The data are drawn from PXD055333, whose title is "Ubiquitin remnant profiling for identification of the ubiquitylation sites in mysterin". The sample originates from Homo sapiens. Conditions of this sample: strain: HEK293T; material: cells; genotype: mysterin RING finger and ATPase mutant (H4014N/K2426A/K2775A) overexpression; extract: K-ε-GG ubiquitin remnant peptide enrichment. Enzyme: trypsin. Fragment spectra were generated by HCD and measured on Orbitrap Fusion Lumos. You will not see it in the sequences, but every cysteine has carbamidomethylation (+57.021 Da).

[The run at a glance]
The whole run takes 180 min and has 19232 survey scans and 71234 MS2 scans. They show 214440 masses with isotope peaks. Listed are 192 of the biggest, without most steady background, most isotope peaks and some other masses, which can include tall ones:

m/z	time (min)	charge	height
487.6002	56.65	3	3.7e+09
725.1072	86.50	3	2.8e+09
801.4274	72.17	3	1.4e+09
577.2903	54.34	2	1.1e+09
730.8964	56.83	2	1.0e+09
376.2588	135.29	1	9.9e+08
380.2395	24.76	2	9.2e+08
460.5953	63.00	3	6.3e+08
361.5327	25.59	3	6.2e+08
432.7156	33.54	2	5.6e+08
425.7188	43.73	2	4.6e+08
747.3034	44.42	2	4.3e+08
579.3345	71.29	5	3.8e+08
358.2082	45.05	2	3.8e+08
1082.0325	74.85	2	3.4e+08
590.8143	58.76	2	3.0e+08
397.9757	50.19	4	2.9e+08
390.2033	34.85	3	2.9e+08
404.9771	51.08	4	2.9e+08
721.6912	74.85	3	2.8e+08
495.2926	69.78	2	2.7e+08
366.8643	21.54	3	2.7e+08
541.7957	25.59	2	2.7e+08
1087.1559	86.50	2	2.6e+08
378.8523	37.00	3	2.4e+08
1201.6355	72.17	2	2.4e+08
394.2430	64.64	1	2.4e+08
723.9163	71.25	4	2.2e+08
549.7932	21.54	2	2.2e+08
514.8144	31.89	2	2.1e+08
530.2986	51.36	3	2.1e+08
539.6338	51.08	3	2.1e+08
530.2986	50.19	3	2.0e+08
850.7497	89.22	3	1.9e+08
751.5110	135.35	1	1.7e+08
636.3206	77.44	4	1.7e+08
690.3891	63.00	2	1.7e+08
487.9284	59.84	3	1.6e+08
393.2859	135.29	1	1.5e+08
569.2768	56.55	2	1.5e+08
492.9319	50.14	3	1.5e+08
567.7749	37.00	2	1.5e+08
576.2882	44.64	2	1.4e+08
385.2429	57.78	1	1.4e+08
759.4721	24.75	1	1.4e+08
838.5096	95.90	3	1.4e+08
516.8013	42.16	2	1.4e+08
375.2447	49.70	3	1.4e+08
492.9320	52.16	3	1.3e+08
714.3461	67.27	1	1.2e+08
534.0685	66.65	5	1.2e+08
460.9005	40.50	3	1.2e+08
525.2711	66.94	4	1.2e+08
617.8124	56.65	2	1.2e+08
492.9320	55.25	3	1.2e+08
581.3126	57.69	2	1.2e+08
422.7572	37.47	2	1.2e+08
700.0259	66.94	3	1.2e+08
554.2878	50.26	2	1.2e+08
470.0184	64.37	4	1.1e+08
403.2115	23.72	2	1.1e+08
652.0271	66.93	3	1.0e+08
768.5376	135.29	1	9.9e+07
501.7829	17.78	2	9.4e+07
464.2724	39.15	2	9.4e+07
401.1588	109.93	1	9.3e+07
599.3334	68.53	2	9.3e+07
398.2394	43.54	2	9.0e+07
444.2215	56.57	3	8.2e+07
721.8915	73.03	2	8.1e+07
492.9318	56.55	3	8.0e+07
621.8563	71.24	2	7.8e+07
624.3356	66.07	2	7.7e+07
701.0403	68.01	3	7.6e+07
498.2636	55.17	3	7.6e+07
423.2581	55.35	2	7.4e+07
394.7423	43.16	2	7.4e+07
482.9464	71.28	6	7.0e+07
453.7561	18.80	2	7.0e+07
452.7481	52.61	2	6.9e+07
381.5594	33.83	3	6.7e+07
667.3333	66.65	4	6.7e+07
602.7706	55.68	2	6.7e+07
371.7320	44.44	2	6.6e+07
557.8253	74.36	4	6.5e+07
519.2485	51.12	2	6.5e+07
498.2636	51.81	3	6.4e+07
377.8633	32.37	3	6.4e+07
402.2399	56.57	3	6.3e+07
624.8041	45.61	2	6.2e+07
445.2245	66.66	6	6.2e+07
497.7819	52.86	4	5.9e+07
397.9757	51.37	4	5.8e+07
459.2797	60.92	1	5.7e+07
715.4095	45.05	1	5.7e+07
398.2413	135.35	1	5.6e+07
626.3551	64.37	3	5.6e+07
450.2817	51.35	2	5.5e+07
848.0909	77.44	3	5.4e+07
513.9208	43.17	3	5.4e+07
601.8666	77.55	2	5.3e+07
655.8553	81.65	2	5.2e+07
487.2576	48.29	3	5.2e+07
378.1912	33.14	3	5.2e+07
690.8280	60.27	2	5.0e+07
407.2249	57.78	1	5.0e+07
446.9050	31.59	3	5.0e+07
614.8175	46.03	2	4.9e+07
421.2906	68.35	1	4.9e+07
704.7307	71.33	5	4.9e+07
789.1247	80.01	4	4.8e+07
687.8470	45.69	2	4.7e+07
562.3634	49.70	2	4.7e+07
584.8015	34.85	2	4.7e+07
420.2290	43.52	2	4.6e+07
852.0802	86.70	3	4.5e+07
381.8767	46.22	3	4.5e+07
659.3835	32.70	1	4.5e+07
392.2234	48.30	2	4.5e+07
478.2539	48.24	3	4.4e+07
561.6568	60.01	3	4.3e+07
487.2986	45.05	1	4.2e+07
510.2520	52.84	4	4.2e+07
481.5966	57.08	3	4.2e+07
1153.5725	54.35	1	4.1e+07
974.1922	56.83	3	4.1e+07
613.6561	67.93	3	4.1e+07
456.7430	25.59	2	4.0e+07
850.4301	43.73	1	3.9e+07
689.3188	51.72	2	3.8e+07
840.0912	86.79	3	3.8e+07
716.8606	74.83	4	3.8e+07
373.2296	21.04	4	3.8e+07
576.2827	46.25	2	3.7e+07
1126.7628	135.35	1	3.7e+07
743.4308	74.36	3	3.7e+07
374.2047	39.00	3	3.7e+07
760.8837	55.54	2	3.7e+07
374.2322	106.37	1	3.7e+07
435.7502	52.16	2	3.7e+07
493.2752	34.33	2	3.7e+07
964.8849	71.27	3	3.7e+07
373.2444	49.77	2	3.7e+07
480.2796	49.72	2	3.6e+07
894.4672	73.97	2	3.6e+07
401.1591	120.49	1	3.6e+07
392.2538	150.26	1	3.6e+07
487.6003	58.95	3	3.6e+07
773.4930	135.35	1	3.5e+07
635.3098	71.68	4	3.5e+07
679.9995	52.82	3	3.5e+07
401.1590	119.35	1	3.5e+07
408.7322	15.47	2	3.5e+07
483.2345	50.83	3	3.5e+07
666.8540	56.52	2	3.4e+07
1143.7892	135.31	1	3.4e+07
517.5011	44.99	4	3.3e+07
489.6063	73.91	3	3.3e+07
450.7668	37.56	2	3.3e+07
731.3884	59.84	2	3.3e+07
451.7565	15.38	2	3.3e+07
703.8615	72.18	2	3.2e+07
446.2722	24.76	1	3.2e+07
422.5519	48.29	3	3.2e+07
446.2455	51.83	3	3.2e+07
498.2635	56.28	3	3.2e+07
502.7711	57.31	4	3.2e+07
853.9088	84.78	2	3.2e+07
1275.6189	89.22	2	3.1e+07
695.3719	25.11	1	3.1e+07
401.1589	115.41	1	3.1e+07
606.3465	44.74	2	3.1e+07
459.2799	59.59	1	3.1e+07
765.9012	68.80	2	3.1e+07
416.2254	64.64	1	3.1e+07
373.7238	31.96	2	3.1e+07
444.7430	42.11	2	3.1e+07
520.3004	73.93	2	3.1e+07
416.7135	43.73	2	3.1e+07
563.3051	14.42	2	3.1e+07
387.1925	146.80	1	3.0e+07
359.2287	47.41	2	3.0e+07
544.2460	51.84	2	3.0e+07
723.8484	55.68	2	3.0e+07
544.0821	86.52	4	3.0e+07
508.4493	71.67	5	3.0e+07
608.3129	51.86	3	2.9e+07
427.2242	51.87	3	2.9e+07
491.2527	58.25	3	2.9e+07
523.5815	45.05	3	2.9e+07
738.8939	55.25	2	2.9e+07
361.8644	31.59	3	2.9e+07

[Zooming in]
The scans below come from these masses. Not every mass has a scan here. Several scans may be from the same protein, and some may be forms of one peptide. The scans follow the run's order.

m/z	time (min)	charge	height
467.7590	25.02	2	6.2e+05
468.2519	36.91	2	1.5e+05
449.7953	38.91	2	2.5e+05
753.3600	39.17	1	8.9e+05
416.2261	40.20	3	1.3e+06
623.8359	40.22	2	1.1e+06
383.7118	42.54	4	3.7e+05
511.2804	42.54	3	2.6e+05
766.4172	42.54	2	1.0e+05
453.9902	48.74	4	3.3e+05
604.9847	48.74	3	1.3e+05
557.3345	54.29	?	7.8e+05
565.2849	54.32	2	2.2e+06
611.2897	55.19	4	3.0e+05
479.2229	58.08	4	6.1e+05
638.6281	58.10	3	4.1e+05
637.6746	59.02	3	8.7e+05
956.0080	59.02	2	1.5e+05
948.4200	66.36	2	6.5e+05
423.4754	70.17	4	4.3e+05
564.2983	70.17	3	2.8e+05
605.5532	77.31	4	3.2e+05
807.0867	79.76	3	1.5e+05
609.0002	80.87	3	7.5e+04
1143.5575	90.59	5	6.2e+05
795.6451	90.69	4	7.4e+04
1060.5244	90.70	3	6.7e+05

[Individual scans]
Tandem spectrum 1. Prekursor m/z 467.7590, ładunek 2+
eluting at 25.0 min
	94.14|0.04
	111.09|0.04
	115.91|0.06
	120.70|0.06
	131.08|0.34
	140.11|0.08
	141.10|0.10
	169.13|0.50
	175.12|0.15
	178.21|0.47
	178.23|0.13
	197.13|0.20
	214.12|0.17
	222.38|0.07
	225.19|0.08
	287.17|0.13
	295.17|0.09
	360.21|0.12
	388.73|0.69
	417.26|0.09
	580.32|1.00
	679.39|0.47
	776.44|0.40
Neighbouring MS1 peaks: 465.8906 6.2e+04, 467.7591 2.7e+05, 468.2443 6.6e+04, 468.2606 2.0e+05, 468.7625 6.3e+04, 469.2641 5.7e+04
Suggested sequence: SAPVYK[GG]R - 99%
Annotation: 175.12 is y1 | 417.26 is y2 | 580.32 is y3 | 679.39 is y4 | 776.44 is y5 | 388.73 is y5 2+ | 131.08 is a2 | 169.13 is internal PV-CO | 197.13 is internal PV

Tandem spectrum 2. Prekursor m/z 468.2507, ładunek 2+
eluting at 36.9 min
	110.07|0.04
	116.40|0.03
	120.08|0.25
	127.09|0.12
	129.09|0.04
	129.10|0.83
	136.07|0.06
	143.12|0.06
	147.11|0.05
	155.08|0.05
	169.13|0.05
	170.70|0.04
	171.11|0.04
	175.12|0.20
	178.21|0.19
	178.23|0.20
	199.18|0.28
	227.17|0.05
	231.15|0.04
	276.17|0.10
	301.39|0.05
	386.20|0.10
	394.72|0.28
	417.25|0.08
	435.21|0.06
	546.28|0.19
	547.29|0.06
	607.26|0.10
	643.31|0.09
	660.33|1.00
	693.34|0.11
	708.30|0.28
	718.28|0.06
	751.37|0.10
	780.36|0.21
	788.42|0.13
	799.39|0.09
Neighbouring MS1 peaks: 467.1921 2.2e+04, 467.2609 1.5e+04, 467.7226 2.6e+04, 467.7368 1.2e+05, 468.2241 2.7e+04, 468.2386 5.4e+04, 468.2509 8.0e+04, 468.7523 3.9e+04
Suggested sequence: FKNELER - 90%
Annotation: 175.12 is y1 | 417.25 is y3 | 546.28 is y4 | 660.33 is y5 | 788.42 is y6 | 394.72 is y6 2+ | 276.17 is b2 | 643.31 is y5-NH3 | 386.20 is y6-NH3 2+ | 120.08 is immonium F

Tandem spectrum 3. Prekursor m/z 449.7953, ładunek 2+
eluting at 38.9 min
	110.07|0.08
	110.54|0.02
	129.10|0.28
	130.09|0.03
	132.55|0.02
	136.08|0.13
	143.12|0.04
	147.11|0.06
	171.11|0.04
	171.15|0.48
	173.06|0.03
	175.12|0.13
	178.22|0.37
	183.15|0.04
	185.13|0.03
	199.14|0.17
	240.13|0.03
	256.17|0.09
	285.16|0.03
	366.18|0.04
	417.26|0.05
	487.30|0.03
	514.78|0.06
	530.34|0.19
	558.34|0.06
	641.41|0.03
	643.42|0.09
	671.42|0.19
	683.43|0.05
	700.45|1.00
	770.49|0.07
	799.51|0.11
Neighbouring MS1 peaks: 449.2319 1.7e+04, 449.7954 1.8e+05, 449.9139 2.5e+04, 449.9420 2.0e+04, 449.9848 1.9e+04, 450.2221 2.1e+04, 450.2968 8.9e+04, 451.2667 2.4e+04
Suggested sequence: VVGIIK[GG]R - 99%
Annotation: 175.12 is y1 | 417.26 is y2 | 530.34 is y3 | 643.42 is y4 | 700.45 is y5 | 799.51 is y6 | 199.14 is b2 | 256.17 is b3 | 171.15 is a2 | 143.12 is internal GI-CO | 171.11 is internal GI

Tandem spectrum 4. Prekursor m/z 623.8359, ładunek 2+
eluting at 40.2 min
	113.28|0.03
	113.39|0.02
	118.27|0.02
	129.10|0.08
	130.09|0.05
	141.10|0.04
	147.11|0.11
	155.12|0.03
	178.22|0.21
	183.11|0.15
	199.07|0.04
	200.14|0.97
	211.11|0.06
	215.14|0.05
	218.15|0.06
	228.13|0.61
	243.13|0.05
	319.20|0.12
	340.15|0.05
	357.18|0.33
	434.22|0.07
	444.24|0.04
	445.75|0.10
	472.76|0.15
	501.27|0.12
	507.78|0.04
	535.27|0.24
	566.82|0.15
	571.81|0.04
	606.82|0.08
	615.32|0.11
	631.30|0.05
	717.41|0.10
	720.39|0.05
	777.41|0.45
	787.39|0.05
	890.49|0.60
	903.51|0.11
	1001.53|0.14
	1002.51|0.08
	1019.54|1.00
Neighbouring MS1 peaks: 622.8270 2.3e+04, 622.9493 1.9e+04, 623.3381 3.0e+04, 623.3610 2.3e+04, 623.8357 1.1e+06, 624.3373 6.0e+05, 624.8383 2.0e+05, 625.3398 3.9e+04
Suggested sequence: NLEIK[GG]TDTAK - 99%
Annotation: 147.11 is y1 | 218.15 is y2 | 319.20 is y3 | 434.22 is y4 | 535.27 is y5 | 777.41 is y6 | 890.49 is y7 | 445.75 is y7 2+ | 1019.54 is y8 | 566.82 is y9 2+ | 228.13 is b2 | 357.18 is b3 | 129.10 is y1-H2O | 130.09 is y1-NH3 | 1001.53 is y8-H2O | 1002.51 is y8-NH3 | 501.27 is y8-H2O 2+ | 211.11 is b2-NH3 | 340.15 is b3-NH3 | 200.14 is a2 | 615.32 is precursor-NH3 2+ | 215.14 is internal LE-CO | 243.13 is internal LE

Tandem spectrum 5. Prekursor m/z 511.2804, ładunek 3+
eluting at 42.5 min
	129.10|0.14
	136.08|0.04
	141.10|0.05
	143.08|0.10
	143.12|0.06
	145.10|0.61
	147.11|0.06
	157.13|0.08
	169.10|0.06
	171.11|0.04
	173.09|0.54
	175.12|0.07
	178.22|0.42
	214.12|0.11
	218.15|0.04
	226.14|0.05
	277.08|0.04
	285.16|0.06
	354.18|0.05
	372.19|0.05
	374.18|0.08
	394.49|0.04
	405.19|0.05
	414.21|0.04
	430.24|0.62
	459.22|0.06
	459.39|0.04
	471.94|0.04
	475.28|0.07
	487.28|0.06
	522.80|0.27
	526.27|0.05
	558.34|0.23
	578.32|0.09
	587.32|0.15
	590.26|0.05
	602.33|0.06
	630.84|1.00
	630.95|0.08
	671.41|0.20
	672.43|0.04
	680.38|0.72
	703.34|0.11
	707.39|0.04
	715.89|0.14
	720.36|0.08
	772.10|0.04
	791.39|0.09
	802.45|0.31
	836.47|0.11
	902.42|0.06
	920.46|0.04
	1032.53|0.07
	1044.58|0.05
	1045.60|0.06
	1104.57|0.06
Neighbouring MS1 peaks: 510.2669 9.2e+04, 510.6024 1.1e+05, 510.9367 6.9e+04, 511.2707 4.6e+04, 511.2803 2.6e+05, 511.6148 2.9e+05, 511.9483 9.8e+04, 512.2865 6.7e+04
Suggested sequence: TAVSEK[GG]MLKPTGR - 99%
Annotation: 175.12 is y1 | 430.24 is y4 | 558.34 is y5 | 671.41 is y6 | 802.45 is y7 | 1044.58 is y8 | 522.80 is y8 2+ | 587.32 is y9 2+ | 630.84 is y10 2+ | 680.38 is y11 2+ | 715.89 is y12 2+ | 173.09 is b2 | 578.32 is y9-H2O 2+ | 707.39 is y12-NH3 2+ | 145.10 is a2 | 143.12 is internal AV-CO | 171.11 is internal AV | 354.18 is internal EK[GG]-H2O | 372.19 is internal EK[GG] | 374.18 is internal K[GG]M | 459.22 is internal SEK[GG] | 590.26 is internal SEK[GG]M

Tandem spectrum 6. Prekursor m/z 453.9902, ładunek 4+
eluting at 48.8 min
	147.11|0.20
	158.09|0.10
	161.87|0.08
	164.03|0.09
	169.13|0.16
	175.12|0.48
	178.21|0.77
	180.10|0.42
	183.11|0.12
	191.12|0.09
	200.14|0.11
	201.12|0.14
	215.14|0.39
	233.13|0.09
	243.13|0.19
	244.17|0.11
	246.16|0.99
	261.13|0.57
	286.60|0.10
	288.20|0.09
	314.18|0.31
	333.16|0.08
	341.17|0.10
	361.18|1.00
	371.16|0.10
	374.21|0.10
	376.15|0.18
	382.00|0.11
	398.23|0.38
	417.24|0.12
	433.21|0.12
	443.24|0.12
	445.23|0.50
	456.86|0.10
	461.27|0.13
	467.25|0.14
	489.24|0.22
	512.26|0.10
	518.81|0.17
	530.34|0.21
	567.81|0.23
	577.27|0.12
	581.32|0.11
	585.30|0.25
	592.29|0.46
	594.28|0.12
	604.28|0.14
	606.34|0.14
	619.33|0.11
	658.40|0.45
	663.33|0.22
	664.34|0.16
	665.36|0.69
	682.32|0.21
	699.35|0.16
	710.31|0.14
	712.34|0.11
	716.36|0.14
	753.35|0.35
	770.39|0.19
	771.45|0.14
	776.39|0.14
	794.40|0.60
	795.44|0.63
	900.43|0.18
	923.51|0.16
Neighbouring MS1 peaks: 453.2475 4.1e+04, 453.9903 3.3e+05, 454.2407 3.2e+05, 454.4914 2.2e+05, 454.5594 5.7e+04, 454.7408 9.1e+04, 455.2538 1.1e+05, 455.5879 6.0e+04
Suggested sequence: IM[Oxidation]LDSSNLQHQK[GG]IR - 99%
Annotation: 175.12 is y1 | 288.20 is y2 | 530.34 is y3 | 658.40 is y4 | 795.44 is y5 | 398.23 is y5 2+ | 923.51 is y6 | 518.81 is y7 2+ | 261.13 is b2 | 374.21 is b3 | 489.24 is b4 | 158.09 is y1-NH3 | 233.13 is a2 | 376.15 is internal M[Oxidation]LD

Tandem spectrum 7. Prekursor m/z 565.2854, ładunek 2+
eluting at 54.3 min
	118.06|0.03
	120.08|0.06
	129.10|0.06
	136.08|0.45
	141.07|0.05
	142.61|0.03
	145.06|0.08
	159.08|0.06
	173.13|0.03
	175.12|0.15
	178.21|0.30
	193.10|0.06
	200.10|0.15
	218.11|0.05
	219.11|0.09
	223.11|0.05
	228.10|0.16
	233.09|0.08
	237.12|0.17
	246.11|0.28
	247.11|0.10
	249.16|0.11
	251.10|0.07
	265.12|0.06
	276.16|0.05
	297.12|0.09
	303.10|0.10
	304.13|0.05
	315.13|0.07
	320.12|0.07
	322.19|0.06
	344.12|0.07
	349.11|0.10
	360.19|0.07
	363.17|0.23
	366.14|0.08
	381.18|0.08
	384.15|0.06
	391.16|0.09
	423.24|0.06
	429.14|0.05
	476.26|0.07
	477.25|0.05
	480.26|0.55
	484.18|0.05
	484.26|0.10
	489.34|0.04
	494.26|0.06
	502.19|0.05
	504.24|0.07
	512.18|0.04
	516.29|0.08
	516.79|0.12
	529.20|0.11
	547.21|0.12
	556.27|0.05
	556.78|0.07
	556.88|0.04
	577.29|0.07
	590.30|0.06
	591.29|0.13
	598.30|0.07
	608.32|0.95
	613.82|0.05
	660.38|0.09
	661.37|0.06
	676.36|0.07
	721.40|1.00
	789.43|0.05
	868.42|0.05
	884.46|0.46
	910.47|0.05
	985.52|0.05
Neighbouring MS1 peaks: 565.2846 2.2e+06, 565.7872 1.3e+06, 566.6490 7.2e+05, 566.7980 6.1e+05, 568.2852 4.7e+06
Suggested sequence: SGTYLQGTFR - 99%
Annotation: 175.12 is y1 | 322.19 is y2 | 423.24 is y3 | 480.26 is y4 | 608.32 is y5 | 721.40 is y6 | 884.46 is y7 | 985.52 is y8 | 145.06 is b2 | 246.11 is b3 | 590.30 is y5-H2O | 591.29 is y5-NH3 | 484.26 is y8-H2O 2+ | 228.10 is b3-H2O | 391.16 is b4-H2O | 504.24 is b5-H2O | 218.11 is a3 | 556.78 is precursor-NH3 2+ | 141.07 is internal GT-H2O | 159.08 is internal GT | 237.12 is internal TY-CO | 247.11 is internal TY-H2O | 265.12 is internal TY | 120.08 is immonium F | 136.08 is immonium Y

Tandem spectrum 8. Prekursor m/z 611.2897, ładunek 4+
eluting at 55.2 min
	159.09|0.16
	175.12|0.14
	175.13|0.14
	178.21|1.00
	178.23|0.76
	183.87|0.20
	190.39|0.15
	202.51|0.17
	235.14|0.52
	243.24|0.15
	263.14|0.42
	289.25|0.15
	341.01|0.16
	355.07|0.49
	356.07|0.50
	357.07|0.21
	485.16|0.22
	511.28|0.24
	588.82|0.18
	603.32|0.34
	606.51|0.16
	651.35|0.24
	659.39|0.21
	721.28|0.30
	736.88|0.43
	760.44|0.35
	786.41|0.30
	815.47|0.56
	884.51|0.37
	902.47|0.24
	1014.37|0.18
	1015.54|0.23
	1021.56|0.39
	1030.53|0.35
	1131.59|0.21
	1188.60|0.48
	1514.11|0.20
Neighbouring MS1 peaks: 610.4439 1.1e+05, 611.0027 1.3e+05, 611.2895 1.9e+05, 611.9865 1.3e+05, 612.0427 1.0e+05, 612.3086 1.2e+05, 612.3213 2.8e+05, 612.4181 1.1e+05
Suggested sequence: FHM[Oxidation]DSETHDPIDLQTK[GG]ELR - 60%; else other - 40%
Annotation: 175.12 is y1 | 659.39 is y4 | 760.44 is y5 | 721.28 is b12 2+

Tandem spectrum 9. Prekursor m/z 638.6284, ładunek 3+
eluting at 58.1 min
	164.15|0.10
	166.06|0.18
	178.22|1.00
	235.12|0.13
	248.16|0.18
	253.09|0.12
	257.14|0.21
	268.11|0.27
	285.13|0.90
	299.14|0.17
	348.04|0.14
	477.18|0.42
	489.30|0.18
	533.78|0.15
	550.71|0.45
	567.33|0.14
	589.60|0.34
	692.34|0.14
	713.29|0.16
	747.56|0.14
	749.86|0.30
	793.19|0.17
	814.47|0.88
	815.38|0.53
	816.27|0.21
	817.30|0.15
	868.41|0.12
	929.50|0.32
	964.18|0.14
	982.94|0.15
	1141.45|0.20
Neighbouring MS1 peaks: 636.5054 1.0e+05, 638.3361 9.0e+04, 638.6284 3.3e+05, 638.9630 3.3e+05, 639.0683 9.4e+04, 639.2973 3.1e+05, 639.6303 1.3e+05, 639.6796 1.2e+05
Suggested sequence: FHMDSETHDPIDLQTK - 99%
Annotation: 248.16 is y2 | 489.30 is y4 | 814.47 is y7 | 929.50 is y8 | 533.78 is y9 2+ | 692.34 is y12 2+ | 749.86 is y13 2+ | 815.38 is y14 2+ | 285.13 is b2 | 550.71 is b9 2+ | 713.29 is b12 2+ | 257.14 is a2 | 253.09 is internal HD

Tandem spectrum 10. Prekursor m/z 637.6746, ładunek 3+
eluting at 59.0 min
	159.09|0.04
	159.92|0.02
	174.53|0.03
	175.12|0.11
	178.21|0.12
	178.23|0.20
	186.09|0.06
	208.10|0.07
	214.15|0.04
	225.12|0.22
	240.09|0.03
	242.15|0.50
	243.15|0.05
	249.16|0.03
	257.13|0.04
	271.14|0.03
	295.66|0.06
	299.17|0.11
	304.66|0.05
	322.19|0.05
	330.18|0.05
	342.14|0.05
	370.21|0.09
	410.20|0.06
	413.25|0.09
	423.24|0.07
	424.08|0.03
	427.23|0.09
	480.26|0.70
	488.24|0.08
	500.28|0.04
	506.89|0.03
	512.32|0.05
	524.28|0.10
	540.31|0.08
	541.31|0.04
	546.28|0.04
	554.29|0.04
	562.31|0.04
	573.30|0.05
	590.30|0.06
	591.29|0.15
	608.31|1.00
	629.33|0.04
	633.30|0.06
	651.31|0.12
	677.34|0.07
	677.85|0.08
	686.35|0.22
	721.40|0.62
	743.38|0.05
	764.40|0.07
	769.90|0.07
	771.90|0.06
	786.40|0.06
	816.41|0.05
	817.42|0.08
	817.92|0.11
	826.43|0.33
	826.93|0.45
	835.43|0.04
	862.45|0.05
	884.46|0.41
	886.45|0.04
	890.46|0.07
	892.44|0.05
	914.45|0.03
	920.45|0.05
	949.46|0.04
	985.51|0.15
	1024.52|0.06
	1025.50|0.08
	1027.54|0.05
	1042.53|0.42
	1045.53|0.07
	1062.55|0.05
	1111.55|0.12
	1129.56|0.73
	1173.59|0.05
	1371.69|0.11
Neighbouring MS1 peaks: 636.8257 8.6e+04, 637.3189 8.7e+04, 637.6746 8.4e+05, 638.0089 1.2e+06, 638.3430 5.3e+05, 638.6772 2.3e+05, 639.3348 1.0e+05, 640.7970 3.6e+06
Against scan 7, the neutral mass is about 781.45 Da heavier. Shared peaks include scan 7's y1, y2, y3, y4, y5, y6, y7 and y8. Shifted by that mass: scan 7's b3 to 1027.54 (b9 here).
Suggested sequence: LQQGIK[GG]SGTYLQGTFR - 99%
Annotation: 175.12 is y1 | 322.19 is y2 | 423.24 is y3 | 480.26 is y4 | 608.31 is y5 | 304.66 is y5 2+ | 721.40 is y6 | 884.46 is y7 | 985.51 is y8 | 1042.53 is y9 | 1129.56 is y10 | 1371.69 is y11 | 686.35 is y11 2+ | 835.43 is y14 2+ | 242.15 is b2 | 370.21 is b3 | 427.23 is b4 | 540.31 is b5 | 1027.54 is b9 | 590.30 is y5-H2O | 591.29 is y5-NH3 | 295.66 is y5-H2O 2+ | 1024.52 is y9-H2O | 1025.50 is y9-NH3 | 1111.55 is y10-H2O | 677.34 is y11-H2O 2+ | 677.85 is y11-NH3 2+ | 826.43 is y14-H2O 2+ | 826.93 is y14-NH3 2+ | 890.46 is y15-H2O 2+ | 225.12 is b2-NH3 | 410.20 is b4-NH3 | 1173.59 is b10-NH3 | 786.40 is b14-H2O 2+ | 214.15 is a2 | 512.32 is a5 | 186.09 is internal QG | 257.13 is internal QQ | 299.17 is internal QGI | 330.18 is internal K[GG]S | 413.25 is internal GIK[GG] | 488.24 is internal K[GG]SGT | 500.28 is internal GIK[GG]S | 541.31 is internal QGIK[GG]

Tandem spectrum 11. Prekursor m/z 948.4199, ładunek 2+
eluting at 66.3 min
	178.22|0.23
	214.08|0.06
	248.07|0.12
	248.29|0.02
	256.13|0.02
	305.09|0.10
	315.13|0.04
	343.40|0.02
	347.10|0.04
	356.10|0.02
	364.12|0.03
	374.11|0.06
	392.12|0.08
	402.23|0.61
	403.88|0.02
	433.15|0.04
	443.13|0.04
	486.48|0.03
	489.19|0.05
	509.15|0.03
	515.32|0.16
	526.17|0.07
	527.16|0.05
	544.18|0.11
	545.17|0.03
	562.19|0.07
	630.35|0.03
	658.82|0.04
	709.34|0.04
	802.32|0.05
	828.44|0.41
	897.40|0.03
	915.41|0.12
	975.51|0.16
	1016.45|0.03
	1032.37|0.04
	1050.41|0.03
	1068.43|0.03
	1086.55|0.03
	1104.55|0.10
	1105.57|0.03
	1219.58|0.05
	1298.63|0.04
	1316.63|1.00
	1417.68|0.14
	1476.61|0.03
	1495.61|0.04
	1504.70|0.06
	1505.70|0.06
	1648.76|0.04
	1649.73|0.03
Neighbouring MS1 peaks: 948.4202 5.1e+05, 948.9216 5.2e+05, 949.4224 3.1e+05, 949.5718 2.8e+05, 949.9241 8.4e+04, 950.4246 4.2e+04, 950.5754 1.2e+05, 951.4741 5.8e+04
Suggested sequence: SCGSSTPDEFPTDIPGTK - 99%
Annotation: 402.23 is y4 | 515.32 is y5 | 630.35 is y6 | 828.44 is y8 | 975.51 is y9 | 1104.55 is y10 | 1219.58 is y11 | 1316.63 is y12 | 658.82 is y12 2+ | 1417.68 is y13 | 709.34 is y13 2+ | 1504.70 is y14 | 1648.76 is y16 | 248.07 is b2 | 305.09 is b3 | 392.12 is b4 | 1086.55 is y10-H2O | 1298.63 is y12-H2O | 374.11 is b4-H2O | 562.19 is b6-H2O | 1476.61 is b14-H2O | 256.13 is internal PGT | 489.19 is internal PDEF | 1505.70 is y14 M+1

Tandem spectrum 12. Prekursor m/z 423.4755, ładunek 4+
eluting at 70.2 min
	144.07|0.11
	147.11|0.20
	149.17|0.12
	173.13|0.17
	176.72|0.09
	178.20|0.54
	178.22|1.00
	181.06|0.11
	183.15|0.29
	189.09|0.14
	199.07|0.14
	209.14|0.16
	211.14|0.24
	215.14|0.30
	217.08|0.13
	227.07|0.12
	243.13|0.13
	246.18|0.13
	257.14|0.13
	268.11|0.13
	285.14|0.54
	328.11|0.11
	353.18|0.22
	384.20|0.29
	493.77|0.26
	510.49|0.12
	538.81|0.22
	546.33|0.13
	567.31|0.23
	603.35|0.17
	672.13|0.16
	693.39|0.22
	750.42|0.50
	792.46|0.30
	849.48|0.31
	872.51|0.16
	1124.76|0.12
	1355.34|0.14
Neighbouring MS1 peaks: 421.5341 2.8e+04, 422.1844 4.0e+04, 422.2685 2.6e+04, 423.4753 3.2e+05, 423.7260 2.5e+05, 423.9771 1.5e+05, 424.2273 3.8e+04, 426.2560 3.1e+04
Suggested sequence: IEDTVFHVFDK[GG]VK - 99%
Annotation: 147.11 is y1 | 246.18 is y2 | 603.35 is y4 | 750.42 is y5 | 849.48 is y6 | 493.77 is y7 2+ | 567.31 is y8 2+ | 243.13 is b2 | 215.14 is a2 | 384.20 is internal VFH

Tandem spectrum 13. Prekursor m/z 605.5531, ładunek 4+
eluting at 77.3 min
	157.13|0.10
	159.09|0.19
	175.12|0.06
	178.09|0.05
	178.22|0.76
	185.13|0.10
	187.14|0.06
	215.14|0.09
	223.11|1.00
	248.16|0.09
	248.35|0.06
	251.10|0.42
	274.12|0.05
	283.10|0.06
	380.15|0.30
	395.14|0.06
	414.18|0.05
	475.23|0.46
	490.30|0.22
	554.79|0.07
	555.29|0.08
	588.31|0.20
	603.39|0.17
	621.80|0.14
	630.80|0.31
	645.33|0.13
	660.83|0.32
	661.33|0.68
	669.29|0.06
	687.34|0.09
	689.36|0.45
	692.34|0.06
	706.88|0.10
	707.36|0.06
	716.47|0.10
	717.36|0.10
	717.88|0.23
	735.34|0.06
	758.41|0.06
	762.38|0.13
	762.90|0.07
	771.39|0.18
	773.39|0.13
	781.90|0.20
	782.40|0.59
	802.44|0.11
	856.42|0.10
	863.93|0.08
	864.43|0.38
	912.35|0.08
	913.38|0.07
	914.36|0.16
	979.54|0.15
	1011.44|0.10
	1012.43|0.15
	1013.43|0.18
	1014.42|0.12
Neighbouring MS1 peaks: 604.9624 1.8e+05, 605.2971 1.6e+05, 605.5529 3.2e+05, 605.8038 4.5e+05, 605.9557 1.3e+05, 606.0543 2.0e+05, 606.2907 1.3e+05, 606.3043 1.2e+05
Suggested sequence: LAFSCIWEMNHNAEILK[GG]TK - 80%; else LAFSCIWEMNHNAEILKTK[GG] - 10%
The doubt is over which residue is modified.
Annotation (best match): 248.16 is y2 | 490.30 is y3 | 603.39 is y4 | 716.47 is y5 | 706.88 is y11 2+ | 771.39 is y12 2+ | 864.43 is y13 2+ | 185.13 is b2 | 692.34 is b6 | 762.38 is y12-H2O 2+ | 157.13 is a2 | 159.09 is immonium W

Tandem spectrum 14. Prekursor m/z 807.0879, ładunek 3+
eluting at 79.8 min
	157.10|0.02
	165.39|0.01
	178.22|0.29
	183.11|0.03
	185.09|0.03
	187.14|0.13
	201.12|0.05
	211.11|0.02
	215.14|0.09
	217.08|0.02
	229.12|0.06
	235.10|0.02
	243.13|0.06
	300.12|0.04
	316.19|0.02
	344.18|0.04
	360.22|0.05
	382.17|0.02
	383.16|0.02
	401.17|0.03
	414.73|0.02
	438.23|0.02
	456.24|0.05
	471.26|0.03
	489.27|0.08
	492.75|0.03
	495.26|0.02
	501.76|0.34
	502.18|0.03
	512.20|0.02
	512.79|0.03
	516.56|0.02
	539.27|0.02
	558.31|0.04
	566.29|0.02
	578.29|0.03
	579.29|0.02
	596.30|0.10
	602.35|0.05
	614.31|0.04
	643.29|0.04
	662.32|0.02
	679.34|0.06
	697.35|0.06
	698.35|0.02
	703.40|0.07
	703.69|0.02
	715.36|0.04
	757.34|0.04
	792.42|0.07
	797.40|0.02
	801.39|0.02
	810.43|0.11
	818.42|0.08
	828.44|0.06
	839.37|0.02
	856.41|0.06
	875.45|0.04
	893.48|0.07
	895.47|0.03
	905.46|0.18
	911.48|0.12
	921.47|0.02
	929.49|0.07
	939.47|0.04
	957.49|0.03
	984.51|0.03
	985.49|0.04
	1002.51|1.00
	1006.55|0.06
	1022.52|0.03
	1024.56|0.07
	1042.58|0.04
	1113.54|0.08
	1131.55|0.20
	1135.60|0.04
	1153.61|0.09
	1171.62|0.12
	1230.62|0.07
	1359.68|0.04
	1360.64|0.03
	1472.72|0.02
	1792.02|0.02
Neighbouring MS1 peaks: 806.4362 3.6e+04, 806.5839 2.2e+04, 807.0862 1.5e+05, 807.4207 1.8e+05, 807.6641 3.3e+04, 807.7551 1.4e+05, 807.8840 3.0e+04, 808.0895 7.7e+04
Suggested sequence: no peptide assigned

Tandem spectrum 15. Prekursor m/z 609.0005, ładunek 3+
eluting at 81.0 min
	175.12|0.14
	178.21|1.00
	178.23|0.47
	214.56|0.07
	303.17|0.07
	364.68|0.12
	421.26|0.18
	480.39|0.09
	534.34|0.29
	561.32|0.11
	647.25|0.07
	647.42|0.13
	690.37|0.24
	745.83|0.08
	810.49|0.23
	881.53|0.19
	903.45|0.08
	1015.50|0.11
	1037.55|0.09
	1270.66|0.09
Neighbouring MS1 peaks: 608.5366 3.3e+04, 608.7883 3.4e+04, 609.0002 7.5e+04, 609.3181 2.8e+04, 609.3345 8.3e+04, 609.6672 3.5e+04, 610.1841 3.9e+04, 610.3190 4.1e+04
Suggested sequence: SK[GG]GIVSEEAYILFVR - 90%
Annotation: 175.12 is y1 | 421.26 is y3 | 534.34 is y4 | 647.42 is y5 | 810.49 is y6 | 881.53 is y7 | 1015.50 is b9

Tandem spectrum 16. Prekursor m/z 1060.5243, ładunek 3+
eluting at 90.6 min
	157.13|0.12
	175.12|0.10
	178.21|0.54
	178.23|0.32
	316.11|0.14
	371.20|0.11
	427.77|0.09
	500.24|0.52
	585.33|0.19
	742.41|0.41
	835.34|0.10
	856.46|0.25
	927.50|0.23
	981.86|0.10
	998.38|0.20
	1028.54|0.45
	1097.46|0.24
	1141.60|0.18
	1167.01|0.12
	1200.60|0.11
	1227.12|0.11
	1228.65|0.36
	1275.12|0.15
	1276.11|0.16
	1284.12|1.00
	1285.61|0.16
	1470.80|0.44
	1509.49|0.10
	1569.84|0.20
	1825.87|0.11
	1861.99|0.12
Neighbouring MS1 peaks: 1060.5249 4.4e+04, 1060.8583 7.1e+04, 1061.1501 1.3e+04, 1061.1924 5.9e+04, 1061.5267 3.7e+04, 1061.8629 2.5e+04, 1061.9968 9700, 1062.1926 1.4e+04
Suggested sequence: AIEEGIPAFTCEEYVK[GG]SLTANPELIDR - 90%
Annotation: 175.12 is y1 | 742.41 is y6 | 856.46 is y7 | 927.50 is y8 | 1028.54 is y9 | 1228.65 is y11 | 1470.80 is y12 | 1569.84 is y13 | 1861.99 is y15 | 1284.12 is y21 2+ | 500.24 is b5 | 1275.12 is y21-H2O 2+ | 157.13 is a2 | 316.11 is internal EEG

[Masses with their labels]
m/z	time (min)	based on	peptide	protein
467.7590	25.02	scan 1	SAPVYK[GG]R	DIS3
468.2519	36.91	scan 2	FKNELER	EIF2S3 (or a close relative)
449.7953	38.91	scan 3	VVGIIK[GG]R	DIS3
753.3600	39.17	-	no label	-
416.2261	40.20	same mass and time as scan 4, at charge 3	NLEIK[GG]TDTAK	DIS3
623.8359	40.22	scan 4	NLEIK[GG]TDTAK	DIS3
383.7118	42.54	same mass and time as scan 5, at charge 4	TAVSEK[GG]MLKPTGR	DIS3
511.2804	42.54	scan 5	TAVSEK[GG]MLKPTGR	DIS3
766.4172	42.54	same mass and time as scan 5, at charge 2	TAVSEK[GG]MLKPTGR	DIS3
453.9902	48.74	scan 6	IM[Oxidation]LDSSNLQHQK[GG]IR	DIS3
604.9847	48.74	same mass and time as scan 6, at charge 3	IM[Oxidation]LDSSNLQHQK[GG]IR	DIS3
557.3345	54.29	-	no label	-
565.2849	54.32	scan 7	SGTYLQGTFR	DIS3
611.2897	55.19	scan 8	FHM[Oxidation]DSETHDPIDLQTK[GG]ELR (uncertain)	DIS3, if the peptide is right
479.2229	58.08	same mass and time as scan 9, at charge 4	FHMDSETHDPIDLQTK	DIS3
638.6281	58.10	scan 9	FHMDSETHDPIDLQTK	DIS3
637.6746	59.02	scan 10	LQQGIK[GG]SGTYLQGTFR	DIS3
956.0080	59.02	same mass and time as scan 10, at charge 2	LQQGIK[GG]SGTYLQGTFR	DIS3
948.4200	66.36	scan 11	SCGSSTPDEFPTDIPGTK	EIF2S3
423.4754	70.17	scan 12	IEDTVFHVFDK[GG]VK	DIS3
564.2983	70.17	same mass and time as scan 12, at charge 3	IEDTVFHVFDK[GG]VK	DIS3
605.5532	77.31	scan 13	LAFSCIWEMNHNAEILK[GG]TK (site uncertain)	DIS3
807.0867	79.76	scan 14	no label	-
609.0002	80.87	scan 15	SK[GG]GIVSEEAYILFVR	DIS3
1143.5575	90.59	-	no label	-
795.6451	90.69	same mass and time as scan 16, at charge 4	AIEEGIPAFTCEEYVK[GG]SLTANPELIDR	DIS3
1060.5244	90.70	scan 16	AIEEGIPAFTCEEYVK[GG]SLTANPELIDR	DIS3

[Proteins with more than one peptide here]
- Scans 1, 3, 4, 5, 6, 7, 9, 10, 12, 13, 15 and 16: 12 peptides of Exosome complex exonuclease RRP44 (DIS3, Q9Y2L1). These scans cover residues 102-108, 184-210, 237-252, 332-351, 558-576, 639-654, 710-719, 842-856, 896-908 and 911-924 of its 958 residues. Scan 8 may belong here too.
- Scans 2 and 11: 2 peptides of Eukaryotic translation initiation factor 2 subunit 3 (EIF2S3, P41091). These scans cover residues 69-75 and 104-121 of its 472 residues. 1 of the peptides could also come from a close relative.